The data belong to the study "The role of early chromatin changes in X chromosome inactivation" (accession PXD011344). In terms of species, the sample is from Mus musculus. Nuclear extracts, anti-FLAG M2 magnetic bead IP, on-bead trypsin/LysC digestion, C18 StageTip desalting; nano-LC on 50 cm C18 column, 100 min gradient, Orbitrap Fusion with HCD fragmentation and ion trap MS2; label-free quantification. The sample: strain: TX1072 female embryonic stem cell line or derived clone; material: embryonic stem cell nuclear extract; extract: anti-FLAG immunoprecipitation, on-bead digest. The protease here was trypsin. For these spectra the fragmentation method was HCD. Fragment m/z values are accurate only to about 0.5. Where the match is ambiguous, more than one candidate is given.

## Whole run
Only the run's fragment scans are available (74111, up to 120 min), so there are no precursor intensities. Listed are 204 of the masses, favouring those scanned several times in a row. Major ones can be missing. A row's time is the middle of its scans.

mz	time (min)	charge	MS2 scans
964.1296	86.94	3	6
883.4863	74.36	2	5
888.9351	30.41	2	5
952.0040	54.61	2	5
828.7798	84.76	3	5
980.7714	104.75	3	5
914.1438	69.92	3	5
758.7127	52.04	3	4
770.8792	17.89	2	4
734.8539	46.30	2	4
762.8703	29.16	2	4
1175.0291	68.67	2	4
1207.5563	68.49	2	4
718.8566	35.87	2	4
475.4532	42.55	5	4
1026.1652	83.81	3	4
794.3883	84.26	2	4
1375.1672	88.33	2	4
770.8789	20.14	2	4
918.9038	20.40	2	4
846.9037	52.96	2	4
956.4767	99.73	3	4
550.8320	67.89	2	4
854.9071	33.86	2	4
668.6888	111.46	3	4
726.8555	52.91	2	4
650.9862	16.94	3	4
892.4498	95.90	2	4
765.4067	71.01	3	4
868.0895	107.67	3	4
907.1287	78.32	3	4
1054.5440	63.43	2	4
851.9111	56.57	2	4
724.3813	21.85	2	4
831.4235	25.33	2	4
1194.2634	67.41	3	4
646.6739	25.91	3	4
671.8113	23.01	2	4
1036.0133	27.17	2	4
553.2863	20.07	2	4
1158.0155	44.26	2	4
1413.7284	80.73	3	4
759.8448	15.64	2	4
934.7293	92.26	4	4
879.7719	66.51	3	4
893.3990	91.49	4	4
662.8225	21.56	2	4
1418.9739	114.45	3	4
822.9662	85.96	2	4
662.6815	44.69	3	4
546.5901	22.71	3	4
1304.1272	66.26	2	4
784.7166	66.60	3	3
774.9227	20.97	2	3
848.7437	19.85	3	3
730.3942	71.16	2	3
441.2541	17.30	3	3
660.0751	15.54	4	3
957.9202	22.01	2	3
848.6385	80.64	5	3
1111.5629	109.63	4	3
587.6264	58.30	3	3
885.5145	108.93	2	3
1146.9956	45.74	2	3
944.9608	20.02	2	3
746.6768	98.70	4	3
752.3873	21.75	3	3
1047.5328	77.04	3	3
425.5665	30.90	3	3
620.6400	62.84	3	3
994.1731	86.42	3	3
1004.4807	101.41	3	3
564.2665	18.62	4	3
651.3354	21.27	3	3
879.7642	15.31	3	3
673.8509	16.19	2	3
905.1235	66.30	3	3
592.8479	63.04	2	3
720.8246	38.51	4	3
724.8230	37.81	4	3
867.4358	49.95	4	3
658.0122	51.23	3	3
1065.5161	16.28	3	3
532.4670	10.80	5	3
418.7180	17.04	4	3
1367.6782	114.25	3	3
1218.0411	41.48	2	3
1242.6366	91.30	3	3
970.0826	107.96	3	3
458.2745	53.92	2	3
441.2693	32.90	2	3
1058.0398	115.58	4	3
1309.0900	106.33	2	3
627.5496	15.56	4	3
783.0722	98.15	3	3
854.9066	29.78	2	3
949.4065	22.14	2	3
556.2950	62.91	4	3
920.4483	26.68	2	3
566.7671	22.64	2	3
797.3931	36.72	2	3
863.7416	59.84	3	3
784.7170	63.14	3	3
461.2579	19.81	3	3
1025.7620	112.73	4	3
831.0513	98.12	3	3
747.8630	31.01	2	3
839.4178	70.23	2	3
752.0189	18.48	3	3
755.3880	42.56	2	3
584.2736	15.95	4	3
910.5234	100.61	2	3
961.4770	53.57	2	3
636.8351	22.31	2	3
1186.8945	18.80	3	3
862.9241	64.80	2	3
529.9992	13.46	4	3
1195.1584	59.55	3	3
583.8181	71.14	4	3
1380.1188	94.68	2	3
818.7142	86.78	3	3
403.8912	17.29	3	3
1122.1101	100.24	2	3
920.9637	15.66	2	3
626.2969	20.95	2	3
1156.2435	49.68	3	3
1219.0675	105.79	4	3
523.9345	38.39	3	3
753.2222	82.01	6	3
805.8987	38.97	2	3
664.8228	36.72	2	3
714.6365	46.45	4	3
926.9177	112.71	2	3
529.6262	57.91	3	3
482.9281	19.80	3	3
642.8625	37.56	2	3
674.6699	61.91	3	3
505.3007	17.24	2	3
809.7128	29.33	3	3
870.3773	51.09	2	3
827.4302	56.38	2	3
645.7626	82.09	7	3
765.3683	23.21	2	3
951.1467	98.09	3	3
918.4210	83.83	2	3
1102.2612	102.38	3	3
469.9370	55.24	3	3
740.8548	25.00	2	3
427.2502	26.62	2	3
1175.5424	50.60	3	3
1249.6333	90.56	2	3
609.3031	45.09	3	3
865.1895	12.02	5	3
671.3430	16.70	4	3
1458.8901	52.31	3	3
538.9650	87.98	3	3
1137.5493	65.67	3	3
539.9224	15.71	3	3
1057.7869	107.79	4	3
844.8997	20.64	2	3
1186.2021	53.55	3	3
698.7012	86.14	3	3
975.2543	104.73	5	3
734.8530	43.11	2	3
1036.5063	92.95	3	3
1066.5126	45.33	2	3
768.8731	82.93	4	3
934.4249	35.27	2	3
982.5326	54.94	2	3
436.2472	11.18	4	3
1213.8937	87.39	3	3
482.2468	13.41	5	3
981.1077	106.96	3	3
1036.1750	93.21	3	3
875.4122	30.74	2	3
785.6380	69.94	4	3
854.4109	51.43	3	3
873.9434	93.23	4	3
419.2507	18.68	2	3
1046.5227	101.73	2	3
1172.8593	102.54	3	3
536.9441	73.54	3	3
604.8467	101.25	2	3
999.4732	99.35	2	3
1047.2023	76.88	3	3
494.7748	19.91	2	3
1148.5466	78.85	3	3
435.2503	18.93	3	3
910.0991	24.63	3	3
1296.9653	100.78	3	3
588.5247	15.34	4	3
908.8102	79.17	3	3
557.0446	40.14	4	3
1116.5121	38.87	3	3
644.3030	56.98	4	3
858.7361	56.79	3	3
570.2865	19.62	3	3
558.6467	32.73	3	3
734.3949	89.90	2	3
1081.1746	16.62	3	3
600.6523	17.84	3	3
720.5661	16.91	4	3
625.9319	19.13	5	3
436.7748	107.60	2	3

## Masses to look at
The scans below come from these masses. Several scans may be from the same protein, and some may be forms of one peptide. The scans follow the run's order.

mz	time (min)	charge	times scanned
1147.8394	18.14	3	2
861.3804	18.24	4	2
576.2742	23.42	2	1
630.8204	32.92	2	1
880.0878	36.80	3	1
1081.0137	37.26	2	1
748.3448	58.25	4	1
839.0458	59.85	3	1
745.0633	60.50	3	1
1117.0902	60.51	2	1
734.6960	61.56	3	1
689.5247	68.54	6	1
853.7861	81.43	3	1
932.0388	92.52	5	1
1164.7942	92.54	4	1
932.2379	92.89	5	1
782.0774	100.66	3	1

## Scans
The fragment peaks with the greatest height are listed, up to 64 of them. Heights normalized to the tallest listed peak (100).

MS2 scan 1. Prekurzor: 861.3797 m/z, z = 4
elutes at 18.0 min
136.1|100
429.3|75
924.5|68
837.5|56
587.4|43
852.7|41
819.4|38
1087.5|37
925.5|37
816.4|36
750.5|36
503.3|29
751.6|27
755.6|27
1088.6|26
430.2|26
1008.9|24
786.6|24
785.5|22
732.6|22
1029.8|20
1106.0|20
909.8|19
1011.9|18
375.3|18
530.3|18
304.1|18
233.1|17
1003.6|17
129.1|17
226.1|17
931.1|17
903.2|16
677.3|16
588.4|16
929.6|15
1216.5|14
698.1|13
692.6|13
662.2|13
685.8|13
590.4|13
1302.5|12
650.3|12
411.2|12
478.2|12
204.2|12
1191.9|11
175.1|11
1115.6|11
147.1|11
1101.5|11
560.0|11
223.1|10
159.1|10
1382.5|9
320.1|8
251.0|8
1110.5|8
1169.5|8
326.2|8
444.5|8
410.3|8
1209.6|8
Assignments: y1 +K at 147.1 | y2 +G at 204.2 | y4 +PQ at 429.3 | y5 +T at 530.3 | y6 +G at 587.4 | y7 +Y at 750.5 | y8 +S at 837.5 | y9 +S at 924.5 | y10 +Y at 1087.5 | y12 +SQ at 1302.5 | y16^2 at 903.2 | y27^3 at 1011.9 | b2 +AS at 159.1 | b14^2 at 755.6 | b15^2 +Q at 819.4 | y1-18 at 129.1 | y8-18^2 at 410.3 | b3-18 at 304.1 | b5-18 at 478.2 | a8 at 816.4 | imm(Y) at 136.1 | y4+i at 430.2 | y6+i at 588.4 | y9+i at 925.5 | y10+i at 1088.6
ID: ASYSSGYQSHQGQQQPYNQSQYSSYGTPQGK via the M+1 peak
P(correct): 65%
Lower-ranked matches: ASYSSGYQSHQGQQQPYN(deam)QSQYSSYGTPQGK (confidence 5%); ASYSSGYQSHQGQQQPYNQ(deam)SQYSSYGTPQGK (confidence 5%); other (confidence 25%)
Source protein: Interleukin enhancer-binding factor 3 (Ilf3, Q9Z1X4), if the peptide is right

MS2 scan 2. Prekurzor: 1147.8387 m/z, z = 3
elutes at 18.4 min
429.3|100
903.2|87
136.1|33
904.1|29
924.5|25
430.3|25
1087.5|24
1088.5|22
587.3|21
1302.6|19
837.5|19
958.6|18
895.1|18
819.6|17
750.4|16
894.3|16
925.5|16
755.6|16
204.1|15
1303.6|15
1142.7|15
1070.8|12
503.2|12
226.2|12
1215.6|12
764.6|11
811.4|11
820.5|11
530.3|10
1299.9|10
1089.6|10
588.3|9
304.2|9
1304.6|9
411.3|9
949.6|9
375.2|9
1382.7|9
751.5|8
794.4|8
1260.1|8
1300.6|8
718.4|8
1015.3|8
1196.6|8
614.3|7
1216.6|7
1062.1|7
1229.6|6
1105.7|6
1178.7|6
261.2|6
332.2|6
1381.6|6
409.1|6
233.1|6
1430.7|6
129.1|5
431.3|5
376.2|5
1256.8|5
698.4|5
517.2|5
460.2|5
Assignments: y2 +GK at 204.1 | y3 +Q at 332.2 | y4 +P at 429.3 | y5 +T at 530.3 | y6 +G at 587.3 | y7 +Y at 750.4 | y8 +S at 837.5 | y9 +S at 924.5 | y10 +Y at 1087.5 | y11 +Q at 1215.6 | y12 +S at 1302.6 | y13 +Q at 1430.7 | y16^2 +PYN at 903.2 | y23^2 at 1299.9 | b4 at 409.1 | b11 at 1196.6 | b13 +GQ at 1381.6 | b14^2 +Q at 755.6 | b15^2 +Q at 819.6 | b17^2 +PY at 949.6 | b19^2 +NQ at 1070.8 | y1-18 at 129.1 | y4-18 at 411.3 | b3-18 at 304.2 | b7-18 at 698.4 | imm(Y) at 136.1 | y4+i at 430.3 | y6+i at 588.3 | y7+i at 751.5 | y9+i at 925.5 | y11+i at 1216.6 | y12+i at 1303.6
ID: ASYSSGYQSHQGQQQPYNQSQYSSYGTPQGK
P(correct): 99%
Lower-ranked matches: n/a
Source protein: Interleukin enhancer-binding factor 3 (Ilf3, Q9Z1X4)

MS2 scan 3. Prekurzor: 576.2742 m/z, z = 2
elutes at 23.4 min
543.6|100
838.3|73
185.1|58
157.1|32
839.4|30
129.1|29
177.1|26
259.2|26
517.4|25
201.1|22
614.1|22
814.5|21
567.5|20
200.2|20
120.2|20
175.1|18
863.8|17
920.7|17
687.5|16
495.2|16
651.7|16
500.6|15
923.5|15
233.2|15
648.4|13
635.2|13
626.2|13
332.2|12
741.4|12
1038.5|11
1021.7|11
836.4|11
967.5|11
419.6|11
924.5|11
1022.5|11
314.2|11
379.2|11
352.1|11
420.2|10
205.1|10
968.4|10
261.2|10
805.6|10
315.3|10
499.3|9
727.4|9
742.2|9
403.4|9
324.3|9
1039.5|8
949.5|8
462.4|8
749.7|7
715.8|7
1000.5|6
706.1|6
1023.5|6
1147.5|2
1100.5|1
Assignments: y3 +QGK at 332.2 | y4 +Y at 495.2 | y5 +M at 626.2 | y6 +D at 741.4 | y7 +P at 838.3 | y8 +E at 967.5 | y9 +A at 1038.5 | b2 +LA at 185.1 | b3 +E at 314.2 | y1-18 at 129.1 | a2 at 157.1 | precursor-18^2 at 567.5 | y7+i at 839.4 | y9+i at 1039.5
ID: LAEPDMYQGK
P(correct): 99%
Lower-ranked matches: n/a
Source protein: Ubiquitin carboxyl-terminal hydrolase 54 (Usp54, Q8BL06)

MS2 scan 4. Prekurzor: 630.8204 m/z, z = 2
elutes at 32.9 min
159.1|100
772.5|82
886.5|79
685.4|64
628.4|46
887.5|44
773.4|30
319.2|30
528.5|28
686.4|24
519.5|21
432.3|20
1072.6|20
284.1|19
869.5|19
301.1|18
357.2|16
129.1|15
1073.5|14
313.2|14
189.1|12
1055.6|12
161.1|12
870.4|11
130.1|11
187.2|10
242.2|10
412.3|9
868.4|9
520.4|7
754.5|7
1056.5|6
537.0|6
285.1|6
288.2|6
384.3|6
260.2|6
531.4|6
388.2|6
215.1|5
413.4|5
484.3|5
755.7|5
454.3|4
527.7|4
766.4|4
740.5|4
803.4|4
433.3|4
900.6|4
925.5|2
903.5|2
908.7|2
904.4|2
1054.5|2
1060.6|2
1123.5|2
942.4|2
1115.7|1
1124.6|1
Assignments: y3 +GSR at 319.2 | y4 +L at 432.3 | y5 +V at 531.4 | y6 +P at 628.4 | y7 +G at 685.4 | y8 +S at 772.5 | y9 +N at 886.5 | y10 +W at 1072.6 | y10^2 at 537.0 | b2 +ST at 189.1 | b9 at 942.4 | y3-18 at 301.1 | y8-18 at 754.5 | y9-18 at 868.4 | y9-17 at 869.5 | y10-18 at 1054.5 | y10-17 at 1055.6 | b3-18 at 357.2 | b9-17 at 925.5 | a2 at 161.1 | imm(W) at 159.1 | y4+i at 433.3 | y7+i at 686.4 | y8+i at 773.4 | y9-17+i at 870.4 | y9+i at 887.5 | y10-17+i at 1056.5 | y10+i at 1073.5
ID: STWNSGPVLGSR
P(correct): 99%
Lower-ranked matches: n/a
Source protein: Ubiquitin carboxyl-terminal hydrolase 54 (Usp54, Q8BL06)

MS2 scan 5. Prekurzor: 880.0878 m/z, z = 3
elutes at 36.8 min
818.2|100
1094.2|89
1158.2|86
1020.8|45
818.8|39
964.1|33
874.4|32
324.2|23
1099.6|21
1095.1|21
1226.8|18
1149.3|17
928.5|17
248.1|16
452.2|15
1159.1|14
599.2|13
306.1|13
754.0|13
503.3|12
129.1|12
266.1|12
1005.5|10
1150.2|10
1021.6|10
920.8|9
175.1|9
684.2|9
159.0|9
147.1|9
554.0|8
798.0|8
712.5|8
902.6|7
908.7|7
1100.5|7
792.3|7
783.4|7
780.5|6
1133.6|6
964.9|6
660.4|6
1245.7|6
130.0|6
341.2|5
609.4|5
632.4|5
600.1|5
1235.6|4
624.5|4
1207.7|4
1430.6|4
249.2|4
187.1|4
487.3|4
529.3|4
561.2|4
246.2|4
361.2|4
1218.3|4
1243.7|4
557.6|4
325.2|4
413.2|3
Assignments: y1 +R at 175.1 | y5 at 624.5 | y7 +GV at 780.5 | y8 +Q at 908.7 | y9 +P at 1005.5 | y10^2 +T at 554.0 | y11 +E at 1235.6 | y13^2 +RD at 754.0 | y16^2 +MCD at 928.5 | y17^2 +A at 964.1 | y18^2 +L at 1020.8 | y19^2 +F at 1094.2 | y20^2 +Q at 1158.2 | y21^2 +H at 1226.8 | y21^3 at 818.2 | b2 +SV at 187.1 | b3 +H at 324.2 | b4 +Q at 452.2 | b5 +F at 599.2 | b6 +L at 712.5 | b7 +A at 783.4 | y11-18^2 at 609.4 | b3-18 at 306.1 | b16-18^2 at 920.8 | a2 at 159.0 | y9^2 or y13^3 at 503.3 | y20-18^2 or y20-17^2 at 1149.3 | precursor-18^3 at 874.4 | b5+i at 600.1
ID: SVHQFLAMCDRDETPQGVKYTGR
P(correct): 99%
Lower-ranked matches: n/a
Source protein: Ubiquitin carboxyl-terminal hydrolase 54 (Usp54, Q8BL06)

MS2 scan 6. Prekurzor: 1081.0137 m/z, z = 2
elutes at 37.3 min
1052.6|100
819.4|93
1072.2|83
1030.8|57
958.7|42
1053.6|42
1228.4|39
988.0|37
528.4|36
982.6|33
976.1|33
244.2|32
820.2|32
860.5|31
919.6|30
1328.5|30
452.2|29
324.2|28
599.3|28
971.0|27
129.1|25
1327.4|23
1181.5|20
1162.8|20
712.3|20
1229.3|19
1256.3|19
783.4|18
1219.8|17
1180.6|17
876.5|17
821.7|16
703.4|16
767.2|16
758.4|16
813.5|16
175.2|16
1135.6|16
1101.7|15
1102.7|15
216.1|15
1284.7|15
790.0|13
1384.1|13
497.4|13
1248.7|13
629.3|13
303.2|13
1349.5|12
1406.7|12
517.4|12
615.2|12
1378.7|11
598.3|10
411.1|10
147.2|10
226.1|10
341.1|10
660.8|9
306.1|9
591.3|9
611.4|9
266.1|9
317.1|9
Against scan 5, the neutral mass is about 477.23 Da lighter. Recurring here: that scan's b3, b4, b5, b6 and b7. Shifted by that mass, divided by the ion's charge: that scan's y5 to 147.2 (y1 here), y7 to 303.2 (y3 here), y9 to 528.4 (y5 here), y11 to 758.4 (y7 here), y20^2 to 919.6 (y16^2 here).
Assignments: y1 +K at 147.2 | y3 +GV at 303.2 | y5 +PQ at 528.4 | y6 +T at 629.3 | y7 +E at 758.4 | y12 at 1378.7 | y16^2 at 919.6 | y17^2 +H at 988.0 | b3 +SVH at 324.2 | b4 +Q at 452.2 | b5 +F at 599.3 | b6 +L at 712.3 | b7 +A at 783.4 | b17^2 at 958.7 | y1-18 at 129.1 | y6-18 at 611.4 | b3-18 at 306.1 | precursor-18^2 at 1072.2
ID: SVHQFLAMCDRDETPQGVK
P(correct): 99%
Lower-ranked matches: n/a
Source protein: Ubiquitin carboxyl-terminal hydrolase 54 (Usp54, Q8BL06)

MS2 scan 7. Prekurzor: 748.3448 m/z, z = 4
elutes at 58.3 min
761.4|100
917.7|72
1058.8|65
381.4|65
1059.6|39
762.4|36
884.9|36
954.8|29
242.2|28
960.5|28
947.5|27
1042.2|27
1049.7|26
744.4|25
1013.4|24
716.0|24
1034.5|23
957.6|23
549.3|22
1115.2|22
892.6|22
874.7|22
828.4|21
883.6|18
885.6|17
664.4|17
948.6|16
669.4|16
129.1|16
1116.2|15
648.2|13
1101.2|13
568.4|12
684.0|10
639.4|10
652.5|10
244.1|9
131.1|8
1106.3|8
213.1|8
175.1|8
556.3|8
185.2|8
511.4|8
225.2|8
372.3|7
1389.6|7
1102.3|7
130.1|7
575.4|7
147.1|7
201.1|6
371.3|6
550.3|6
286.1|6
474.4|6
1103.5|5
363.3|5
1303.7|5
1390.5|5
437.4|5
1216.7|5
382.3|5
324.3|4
Assignments: y1 +R at 175.1 | y3 +TS at 363.3 | y5 +GE at 549.3 | y6 +D at 664.4 | y7 +P at 761.4 | y7^2 at 381.4 | y8 +L at 874.7 | b2 +ER at 286.1 | b8 at 1013.4 | b12 at 1389.6 | b16^2 at 892.6 | b17^3 +M at 639.4 | b20^2 +GSG at 1058.8 | b21^2 +L at 1115.2 | y2-18 at 244.1 | b16-18^2 at 883.6 | b20-18^2 at 1049.7 | b21-18^2 at 1106.3 | y5+i at 550.3 | y7+i at 762.4 | b12+i at 1390.5
ID: ERPPCWEDPAAHPPLSMGSGLPDGETSR via the M+1 peak
P(correct): 90%
Lower-ranked matches: n/a
Source protein: Ubiquitin carboxyl-terminal hydrolase 54 (Usp54, Q8BL06)

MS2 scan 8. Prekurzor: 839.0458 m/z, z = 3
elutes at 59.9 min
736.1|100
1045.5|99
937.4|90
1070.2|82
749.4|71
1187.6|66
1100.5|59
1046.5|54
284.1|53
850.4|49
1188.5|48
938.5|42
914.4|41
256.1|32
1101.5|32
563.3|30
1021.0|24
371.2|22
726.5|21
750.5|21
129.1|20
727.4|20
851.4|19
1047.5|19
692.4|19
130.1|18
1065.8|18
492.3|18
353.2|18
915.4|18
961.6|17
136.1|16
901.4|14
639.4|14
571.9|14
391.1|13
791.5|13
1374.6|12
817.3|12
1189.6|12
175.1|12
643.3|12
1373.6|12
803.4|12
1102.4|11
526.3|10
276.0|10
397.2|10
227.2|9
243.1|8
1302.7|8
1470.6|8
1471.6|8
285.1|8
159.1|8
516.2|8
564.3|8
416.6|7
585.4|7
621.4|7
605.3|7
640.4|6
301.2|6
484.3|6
Assignments: y1 +R at 175.1 | y3 +SE at 391.1 | y4 +T at 492.3 | y5 +A at 563.3 | y6 +E at 692.4 | y7 +G at 749.4 | y8 +T at 850.4 | y9 +S at 937.4 | y10 +Y at 1100.5 | y11 +S at 1187.6 | y12 +W at 1373.6 | y13 +P at 1470.6 | y13^2 at 736.1 | b2 +KN at 243.1 | b5 +PAD at 526.3 | b6 +I at 639.4 | b7 +S at 726.5 | b9 +MG at 914.4 | b10 +M at 1045.5 | b11^2 +P at 571.9 | y11-18^2 at 585.4 | b6-18 at 621.4 | imm(Y) at 136.1 | imm(W) at 159.1 | y5+i at 564.3 | b6+i at 640.4 | y7+i at 750.5 | y8+i at 851.4 | b9+i at 915.4 | y9+i at 938.5 | b10+i at 1046.5 | y10+i at 1101.5 | y11+i at 1188.5 | y12+i at 1374.6 | y13+i at 1471.6
ID: KNPADISMGMPWSYSTGEATSER
P(correct): 99%
Lower-ranked matches: n/a
Source protein: Ubiquitin carboxyl-terminal hydrolase 54 (Usp54, Q8BL06)

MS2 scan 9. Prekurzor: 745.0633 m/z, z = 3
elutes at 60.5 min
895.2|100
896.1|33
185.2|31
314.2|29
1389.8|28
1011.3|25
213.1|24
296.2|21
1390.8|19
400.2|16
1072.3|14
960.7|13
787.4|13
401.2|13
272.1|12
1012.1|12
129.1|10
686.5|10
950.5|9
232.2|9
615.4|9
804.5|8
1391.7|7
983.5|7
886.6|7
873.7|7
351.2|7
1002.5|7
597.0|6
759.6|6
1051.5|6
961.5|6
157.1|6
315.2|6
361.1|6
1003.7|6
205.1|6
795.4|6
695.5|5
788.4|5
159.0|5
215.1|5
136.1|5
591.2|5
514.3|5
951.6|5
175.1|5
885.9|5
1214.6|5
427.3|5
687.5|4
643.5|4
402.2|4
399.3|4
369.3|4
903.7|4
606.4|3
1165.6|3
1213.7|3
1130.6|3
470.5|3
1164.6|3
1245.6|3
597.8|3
Assignments: y1 +R at 175.1 | y4 +LPE at 514.3 | y5 +T at 615.4 | y6 +A at 686.5 | y7 +T at 787.4 | y8 +Y at 950.5 | y12 at 1389.8 | y12^2 at 695.5 | y13^2 +K at 759.6 | y16^2 +PAC at 895.2 | y17^2 +M at 960.7 | y18^2 +T at 1011.3 | b2 +VL at 213.1 | b3 +T at 314.2 | b5^2 +MP at 272.1 | y1-18 at 157.1 | b3-18 at 296.2 | b4-18 at 427.3 | a2 at 185.2 | imm(Y) at 136.1 | y6+i at 687.5 | y7+i at 788.4 | y12+i at 1390.8
ID: VLTMPACKPQLTYTATLPER
P(correct): 99%
Lower-ranked matches: n/a
Source protein: Ubiquitin carboxyl-terminal hydrolase 54 (Usp54, Q8BL06)

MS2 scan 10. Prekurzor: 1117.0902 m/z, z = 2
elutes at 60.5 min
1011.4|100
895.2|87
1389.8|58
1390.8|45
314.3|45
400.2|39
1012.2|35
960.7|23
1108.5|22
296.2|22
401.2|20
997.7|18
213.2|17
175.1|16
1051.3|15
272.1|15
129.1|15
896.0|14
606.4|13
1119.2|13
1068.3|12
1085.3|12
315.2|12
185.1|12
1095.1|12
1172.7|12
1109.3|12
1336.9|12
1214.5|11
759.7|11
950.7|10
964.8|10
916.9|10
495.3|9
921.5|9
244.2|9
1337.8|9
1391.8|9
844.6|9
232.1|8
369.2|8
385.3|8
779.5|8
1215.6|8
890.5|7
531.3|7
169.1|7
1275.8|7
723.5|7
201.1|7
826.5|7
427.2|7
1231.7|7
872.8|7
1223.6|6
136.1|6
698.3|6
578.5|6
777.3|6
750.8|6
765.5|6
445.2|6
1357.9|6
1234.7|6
Same neutral mass as scan 9, at another charge and at about the same time. Shared peaks include that scan's b3, y1, y8, y12, y13^2, y16^2, y17^2 and y18^2.
Assignments: y1 +R at 175.1 | y3 +PE at 401.2 | y8 at 950.7 | y12 at 1389.8 | y13^2 +K at 759.7 | y16^2 +PAC at 895.2 | y17^2 +M at 960.7 | y18^2 +T at 1011.4 | b2 +VL at 213.2 | b3 +T at 314.3 | b4 +M at 445.2 | b8 at 844.6 | y11-17 at 1275.8 | b3-18 at 296.2 | b4-18 at 427.2 | b7-18 at 698.3 | b8-18 at 826.5 | a2 at 185.1 | imm(Y) at 136.1 | y12+i at 1390.8
ID: VLTMPACKPQLTYTATLPER
P(correct): 99%
Lower-ranked matches: n/a
Source protein: Ubiquitin carboxyl-terminal hydrolase 54 (Usp54, Q8BL06)

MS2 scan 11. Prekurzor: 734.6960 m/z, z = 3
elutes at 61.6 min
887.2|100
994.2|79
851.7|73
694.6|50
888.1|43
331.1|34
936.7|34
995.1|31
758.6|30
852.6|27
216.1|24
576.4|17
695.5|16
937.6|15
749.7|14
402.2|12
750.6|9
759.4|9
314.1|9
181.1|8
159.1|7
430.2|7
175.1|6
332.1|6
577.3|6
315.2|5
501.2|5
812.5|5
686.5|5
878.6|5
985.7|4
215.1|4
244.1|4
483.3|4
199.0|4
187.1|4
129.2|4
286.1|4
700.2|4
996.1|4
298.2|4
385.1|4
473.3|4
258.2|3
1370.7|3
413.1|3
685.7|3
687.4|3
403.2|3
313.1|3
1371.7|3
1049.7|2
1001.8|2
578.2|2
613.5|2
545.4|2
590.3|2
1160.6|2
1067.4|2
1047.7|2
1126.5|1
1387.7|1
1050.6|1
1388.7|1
Assignments: y1 +R at 175.1 | y5 at 576.4 | y14 at 1387.7 | y14^2 at 694.6 | y15^2 +Q at 758.6 | y16^2 +W at 851.7 | y17^2 +A at 887.2 | y19^2 +DV at 994.2 | b2 +SQ at 216.1 | b4 +DV at 430.2 | b5 +A at 501.2 | b11^2 at 613.5 | y14-17 at 1370.7 | b2-17 at 199.0 | b3-18 at 313.1 | b3-17 at 314.1 | b4-17 at 413.1 | b5-18 at 483.3 | a4 at 402.2 | a5 at 473.3 | b3 or y2 at 331.1 | y15-18^2 or y15-17^2 at 749.7 | y18^2 or b19^2 at 936.7 | imm(W) at 159.1 | y5+i at 577.3 | y14-17+i at 1371.7 | y14+i at 1388.7
ID: SQDVAWQPLSLAGSADGMGRR
P(correct): 75%
Lower-ranked matches: SQDVAWQPLSLAGSADGMRGR (confidence 15%)
Two adjacent residues could be the other way round.
Source protein: Ubiquitin carboxyl-terminal hydrolase 54 (Usp54, Q8BL06), if the peptide is right

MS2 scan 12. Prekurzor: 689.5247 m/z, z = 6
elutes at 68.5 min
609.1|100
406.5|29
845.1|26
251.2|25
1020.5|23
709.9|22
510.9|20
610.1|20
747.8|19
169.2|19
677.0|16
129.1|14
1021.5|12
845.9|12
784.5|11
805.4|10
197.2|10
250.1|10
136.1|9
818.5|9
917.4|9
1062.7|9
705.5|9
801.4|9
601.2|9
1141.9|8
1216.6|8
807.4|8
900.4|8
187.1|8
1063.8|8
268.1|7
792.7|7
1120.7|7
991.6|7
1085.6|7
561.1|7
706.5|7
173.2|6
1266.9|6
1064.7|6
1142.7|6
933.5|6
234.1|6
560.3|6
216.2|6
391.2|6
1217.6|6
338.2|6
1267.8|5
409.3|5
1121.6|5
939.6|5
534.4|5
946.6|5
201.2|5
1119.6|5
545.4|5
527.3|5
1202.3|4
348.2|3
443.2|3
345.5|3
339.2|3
Assignments: y7 at 805.4 | y8 +Q at 933.5 | y9 +S at 1020.5 | y9^2 at 510.9 | b2 +LH at 251.2 | b3 +S at 338.2 | b4 +A at 409.3 | b10 at 991.6 | b19^3 at 677.0 | b20^3 +V at 709.9 | b21^2 +L at 1120.7 | b21^3 at 747.8 | b22^2 +Y at 1202.3 | b23^2 +E at 1266.9 | b23^3 at 845.1 | y1-18 at 129.1 | b4-18 at 391.2 | b6-18 at 545.4 | b12^2 or y11^2 at 609.1 | y11 or b12 at 1216.6 | imm(Y) at 136.1 | y9+i at 1021.5
ID: LHSAPGLDLSKPLTAEMEHVLYEPSTVPVSQDSSNVRK
P(correct): 99%
Lower-ranked matches: n/a
Source protein: Ubiquitin carboxyl-terminal hydrolase 54 (Usp54, Q8BL06)

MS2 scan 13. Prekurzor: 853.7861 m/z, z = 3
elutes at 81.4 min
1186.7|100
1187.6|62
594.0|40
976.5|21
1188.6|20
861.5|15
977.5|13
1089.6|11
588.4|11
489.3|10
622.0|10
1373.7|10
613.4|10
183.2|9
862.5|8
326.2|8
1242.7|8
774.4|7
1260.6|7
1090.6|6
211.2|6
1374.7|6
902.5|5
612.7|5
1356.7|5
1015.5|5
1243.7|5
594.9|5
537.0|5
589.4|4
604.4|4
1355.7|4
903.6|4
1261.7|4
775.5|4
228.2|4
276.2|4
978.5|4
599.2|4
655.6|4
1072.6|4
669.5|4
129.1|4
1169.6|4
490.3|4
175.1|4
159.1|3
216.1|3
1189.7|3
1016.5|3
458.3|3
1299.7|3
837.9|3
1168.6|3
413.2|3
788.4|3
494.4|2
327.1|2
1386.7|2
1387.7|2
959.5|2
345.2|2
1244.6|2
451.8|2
Assignments: y1 +R at 175.1 | y2 +T at 276.2 | y4 +NV at 489.3 | y5 +V at 588.4 | y6 +W at 774.4 | y7 +S at 861.5 | y8 +D at 976.5 | y9 +L at 1089.6 | y10 +P at 1186.7 | y10^2 at 594.0 | y11 +L at 1299.7 | y12 +S at 1386.7 | b2 +SK at 216.1 | b3 +E at 345.2 | b4 +L at 458.3 | b8 at 788.4 | b9 +N at 902.5 | b9^2 at 451.8 | b10 +L at 1015.5 | b13 +GTS at 1260.6 | b14 +L at 1373.7 | y8-17 at 959.5 | y10-18 at 1168.6 | y10-17 at 1169.6 | b13-18 at 1242.7 | b13-18^2 at 622.0 | b14-18 at 1355.7 | b14-17 at 1356.7 | imm(W) at 159.1 | y4+i at 490.3 | y5+i at 589.4 | y6+i at 775.5 | y7+i at 862.5 | y8+i at 977.5 | b10+i at 1016.5 | y9+i at 1090.6 | y10+i at 1187.6 | b13+i at 1261.7 | b14+i at 1374.7 | y12+i at 1387.7
ID: SKELGSSVNLGTSLPLDSWVNVTR
P(correct): 99%
Lower-ranked matches: n/a
Source protein: Ubiquitin carboxyl-terminal hydrolase 54 (Usp54, Q8BL06)

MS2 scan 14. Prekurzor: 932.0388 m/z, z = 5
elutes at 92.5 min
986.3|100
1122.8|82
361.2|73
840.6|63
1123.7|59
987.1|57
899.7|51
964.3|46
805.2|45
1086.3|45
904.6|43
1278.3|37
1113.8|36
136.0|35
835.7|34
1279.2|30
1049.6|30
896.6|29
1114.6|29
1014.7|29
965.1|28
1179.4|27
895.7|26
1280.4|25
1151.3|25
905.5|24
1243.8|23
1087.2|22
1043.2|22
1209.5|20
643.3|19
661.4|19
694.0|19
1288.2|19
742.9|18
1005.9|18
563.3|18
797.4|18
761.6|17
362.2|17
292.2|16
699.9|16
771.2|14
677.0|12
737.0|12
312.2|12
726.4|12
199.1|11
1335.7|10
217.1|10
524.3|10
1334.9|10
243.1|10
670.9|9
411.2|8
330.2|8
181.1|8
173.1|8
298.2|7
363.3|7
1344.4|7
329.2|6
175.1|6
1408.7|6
Assignments: y1 +R at 175.1 | y2 +W at 361.2 | y2^2 at 181.1 | y4 +SD at 563.3 | y5 +Y at 726.4 | y6 +A at 797.4 | y10 at 1209.5 | y12 +QA at 1408.7 | y15^2 +ASL at 840.6 | y16^2 +Q at 904.6 | y17^2 +Y at 986.3 | y19^2 +SL at 1086.3 | b3 +SPI at 298.2 | b4 +L at 411.2 | b5 +L at 524.3 | b6 +H at 661.4 | b8 +PH at 895.7 | b13^2 at 771.2 | b14^2 +E at 835.7 | b15^2 +Q at 899.7 | b16^2 +E at 964.3 | b17^2 +T at 1014.7 | b20^2 +SEL at 1179.4 | b21^2 +E at 1243.8 | b23^3 +SL at 896.6 | b22-18^2 at 1278.3 | b23-18^2 at 1334.9 | y13^2 or y20-18^3 at 761.6 | y14^2 or y21^3 at 805.2 | b19^2 or y9 at 1122.8 | imm(Y) at 136.0 | y2+i at 362.2
ID: SPILLHPHWDQDTEQETSELESLYQASLQASSHTAYSDWR
P(correct): 99%
Lower-ranked matches: n/a
Source protein: Ubiquitin carboxyl-terminal hydrolase 54 (Usp54, Q8BL06)

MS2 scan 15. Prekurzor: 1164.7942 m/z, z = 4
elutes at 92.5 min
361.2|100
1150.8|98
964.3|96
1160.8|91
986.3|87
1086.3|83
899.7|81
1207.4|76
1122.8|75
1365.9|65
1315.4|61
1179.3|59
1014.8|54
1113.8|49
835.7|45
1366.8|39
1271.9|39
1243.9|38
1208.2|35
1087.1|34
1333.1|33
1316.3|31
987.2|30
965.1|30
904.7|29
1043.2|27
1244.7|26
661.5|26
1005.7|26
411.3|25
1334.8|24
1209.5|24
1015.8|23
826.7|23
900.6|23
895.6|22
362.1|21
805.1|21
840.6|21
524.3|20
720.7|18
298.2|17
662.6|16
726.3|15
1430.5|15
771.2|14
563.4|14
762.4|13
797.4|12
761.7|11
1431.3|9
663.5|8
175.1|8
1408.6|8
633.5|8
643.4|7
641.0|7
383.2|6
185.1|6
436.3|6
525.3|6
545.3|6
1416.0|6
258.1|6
The same neutral mass as scan 14, in a different charge state and at about the same time. Shared peaks include scan 14's y4, y5, y6, y10, y12, y15^2, y17^2 and y19^2.
Assignments: y1 +R at 175.1 | y2 +W at 361.2 | y4 +SD at 563.4 | y5 +Y at 726.3 | y6 +A at 797.4 | y10 at 1209.5 | y11^2 +A at 641.0 | y12 +Q at 1408.6 | y15^2 +ASL at 840.6 | y17^2 +YQ at 986.3 | y19^2 +SL at 1086.3 | y20^2 +E at 1150.8 | y21^2 +L at 1207.4 | y22^2 +E at 1271.9 | y23^2 +S at 1315.4 | y24^2 +T at 1365.9 | y25^2 +E at 1430.5 | b2 +SP at 185.1 | b3 +I at 298.2 | b4 +L at 411.3 | b5 +L at 524.3 | b6 +H at 661.5 | b8 +PH at 895.6 | b12^2 at 720.7 | b13^2 +T at 771.2 | b14^2 +E at 835.7 | b15^2 +Q at 899.7 | b16^2 +E at 964.3 | b17^2 +T at 1014.8 | b20^2 +SEL at 1179.3 | b21^2 +E at 1243.9 | y4-18 at 545.3 | b6-18 at 643.4 | b23-18^2 at 1334.8 | a4 at 383.2 | a6 at 633.5 | y14^2 or y21^3 at 805.1 | y16^2 or y24-18^3 at 904.7 | b19^2 or y9 at 1122.8 | y2+i at 362.1 | b5+i at 525.3
ID: SPILLHPHWDQDTEQETSELESLYQASLQASSHTAYSDWR
P(correct): 99%
Lower-ranked matches: n/a
Source protein: Ubiquitin carboxyl-terminal hydrolase 54 (Usp54, Q8BL06)

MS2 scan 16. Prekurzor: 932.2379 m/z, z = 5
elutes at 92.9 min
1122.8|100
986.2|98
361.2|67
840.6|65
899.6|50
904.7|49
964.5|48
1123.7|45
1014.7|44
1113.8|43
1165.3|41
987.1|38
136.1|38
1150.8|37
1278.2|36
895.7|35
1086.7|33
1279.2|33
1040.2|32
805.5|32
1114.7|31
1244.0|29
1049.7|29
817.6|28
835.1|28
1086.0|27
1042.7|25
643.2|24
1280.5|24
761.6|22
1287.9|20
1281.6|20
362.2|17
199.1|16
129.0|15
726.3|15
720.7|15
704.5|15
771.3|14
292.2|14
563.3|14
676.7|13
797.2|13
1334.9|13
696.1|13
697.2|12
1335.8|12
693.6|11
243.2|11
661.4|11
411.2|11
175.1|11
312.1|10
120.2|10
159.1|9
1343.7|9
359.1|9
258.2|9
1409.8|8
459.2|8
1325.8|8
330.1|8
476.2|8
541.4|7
Assignments: y1 +R at 175.1 | y2 +W at 361.2 | y3 +D at 476.2 | y4 +S at 563.3 | y5 +Y at 726.3 | y9 at 1122.8 | y11 +AS at 1280.5 | y15^2 at 840.6 | y16^2 +Q at 904.7 | y17^2 +Y at 986.2 | y18^2 +L at 1042.7 | y20^2 +ES at 1150.8 | b4 at 411.2 | b6 +LH at 661.4 | b8 +PH at 895.7 | b9^2 +W at 541.4 | b12^2 +DQD at 720.7 | b13^2 +T at 771.3 | b15^2 +EQ at 899.6 | b17^2 +ET at 1014.7 | b21^2 at 1244.0 | b23^2 +SL at 1343.7 | b22-18^2 at 1278.2 | b23-18^2 at 1334.9 | y13^2 or y20-18^3 at 761.6 | imm(Y) at 136.1 | imm(W) at 159.1 | y2+i at 362.2 | y9+i at 1123.7 | y11+i at 1281.6
ID: SPILLHPHWDQDTEQETSELESLYQASLQASSHTAYSDWR via the M+1 peak
P(correct): 70%
Lower-ranked matches: SPILLHPHWDQ(deam)DTEQETSELESLYQASLQASSHTAYSDWR (confidence 15%); SPILLHPHWDQDTEQ(deam)ETSELESLYQASLQASSHTAYSDWR (confidence 5%); other (confidence 10%)
Source protein: Ubiquitin carboxyl-terminal hydrolase 54 (Usp54, Q8BL06)

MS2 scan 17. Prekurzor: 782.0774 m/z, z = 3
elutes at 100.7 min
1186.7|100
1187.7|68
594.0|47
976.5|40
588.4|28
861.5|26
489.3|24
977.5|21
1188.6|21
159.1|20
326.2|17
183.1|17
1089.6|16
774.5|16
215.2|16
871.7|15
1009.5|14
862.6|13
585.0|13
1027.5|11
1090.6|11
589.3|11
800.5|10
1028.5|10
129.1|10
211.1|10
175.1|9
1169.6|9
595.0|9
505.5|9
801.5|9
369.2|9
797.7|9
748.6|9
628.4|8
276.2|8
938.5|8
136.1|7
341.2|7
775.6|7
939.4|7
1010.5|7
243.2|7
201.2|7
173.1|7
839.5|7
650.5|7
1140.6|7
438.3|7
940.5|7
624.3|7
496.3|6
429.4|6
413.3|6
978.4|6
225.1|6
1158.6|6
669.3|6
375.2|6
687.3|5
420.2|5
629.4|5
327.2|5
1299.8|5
Relative to scan 13, this peptide measures about 215.13 Da lighter. The peaks in common include scan 13's y5, y6, y7, y8, y9, y10, y10^2 and y11. Shifted by that mass: that scan's b4 to 243.2 (b2 here), b9 to 687.3 (b7 here), b10 to 800.5 (b8 here), b14 to 1158.6 (b12 here).
Assignments: y1 +R at 175.1 | y2 +T at 276.2 | y3 +V at 375.2 | y4 +N at 489.3 | y5 +V at 588.4 | y6 +W at 774.5 | y7 +S at 861.5 | y8 +D at 976.5 | y9 +L at 1089.6 | y10 +P at 1186.7 | y10^2 at 594.0 | y11 +L at 1299.8 | y11^2 at 650.5 | b2 +EL at 243.2 | b7 at 687.3 | b8 +L at 800.5 | b12 at 1158.6 | b13^2 +P at 628.4 | y10-17 at 1169.6 | b2-18 at 225.1 | b4-18 at 369.2 | b7-18 at 669.3 | b9-18 at 839.5 | b11-18 at 1027.5 | b12-18 at 1140.6 | a2 at 215.2 | imm(W) at 159.1 | y5+i at 589.3 | y6+i at 775.6 | y7+i at 862.6 | y8+i at 977.5 | y9+i at 1090.6 | y10+i at 1187.7
ID: ELGSSVNLGTSLPLDSWVNVTR
P(correct): 99%
Lower-ranked matches: n/a
Source protein: Ubiquitin carboxyl-terminal hydrolase 54 (Usp54, Q8BL06)

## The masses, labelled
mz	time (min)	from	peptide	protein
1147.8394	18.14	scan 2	ASYSSGYQSHQGQQQPYNQSQYSSYGTPQGK	Ilf3
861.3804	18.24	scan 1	ASYSSGYQSHQGQQQPYNQSQYSSYGTPQGK via the M+1 peak (uncertain)	Ilf3, if the peptide is right
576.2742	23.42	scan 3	LAEPDMYQGK	Usp54
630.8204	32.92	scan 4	STWNSGPVLGSR	Usp54
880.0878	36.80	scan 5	SVHQFLAMCDRDETPQGVKYTGR	Usp54
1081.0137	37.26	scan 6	SVHQFLAMCDRDETPQGVK	Usp54
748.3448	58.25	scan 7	ERPPCWEDPAAHPPLSMGSGLPDGETSR via the M+1 peak	Usp54
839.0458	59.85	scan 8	KNPADISMGMPWSYSTGEATSER	Usp54
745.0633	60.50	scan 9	VLTMPACKPQLTYTATLPER	Usp54
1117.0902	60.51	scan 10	VLTMPACKPQLTYTATLPER	Usp54
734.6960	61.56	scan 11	SQDVAWQPLSLAGSADGMGRR (uncertain)	Usp54, if the peptide is right
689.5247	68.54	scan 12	LHSAPGLDLSKPLTAEMEHVLYEPSTVPVSQDSSNVRK	Usp54
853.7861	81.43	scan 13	SKELGSSVNLGTSLPLDSWVNVTR	Usp54
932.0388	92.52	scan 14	SPILLHPHWDQDTEQETSELESLYQASLQASSHTAYSDWR	Usp54
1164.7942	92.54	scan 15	SPILLHPHWDQDTEQETSELESLYQASLQASSHTAYSDWR	Usp54
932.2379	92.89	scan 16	SPILLHPHWDQDTEQETSELESLYQASLQASSHTAYSDWR via the M+1 peak (modification uncertain)	Usp54
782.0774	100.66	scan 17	ELGSSVNLGTSLPLDSWVNVTR	Usp54

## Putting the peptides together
- Scans 3, 4, 5, 6, 7, 8, 9, 10, 12, 13, 14, 15, 16 and 17: 11 peptides of Ubiquitin carboxyl-terminal hydrolase 54 (Usp54, Q8BL06). These scans cover residues 976-998, 1143-1170, 1176-1185, 1194-1217, 1249-1288, 1310-1347, 1407-1429, 1460-1479 and 1520-1531 of its 1588 residues. Scan 11 may belong here too.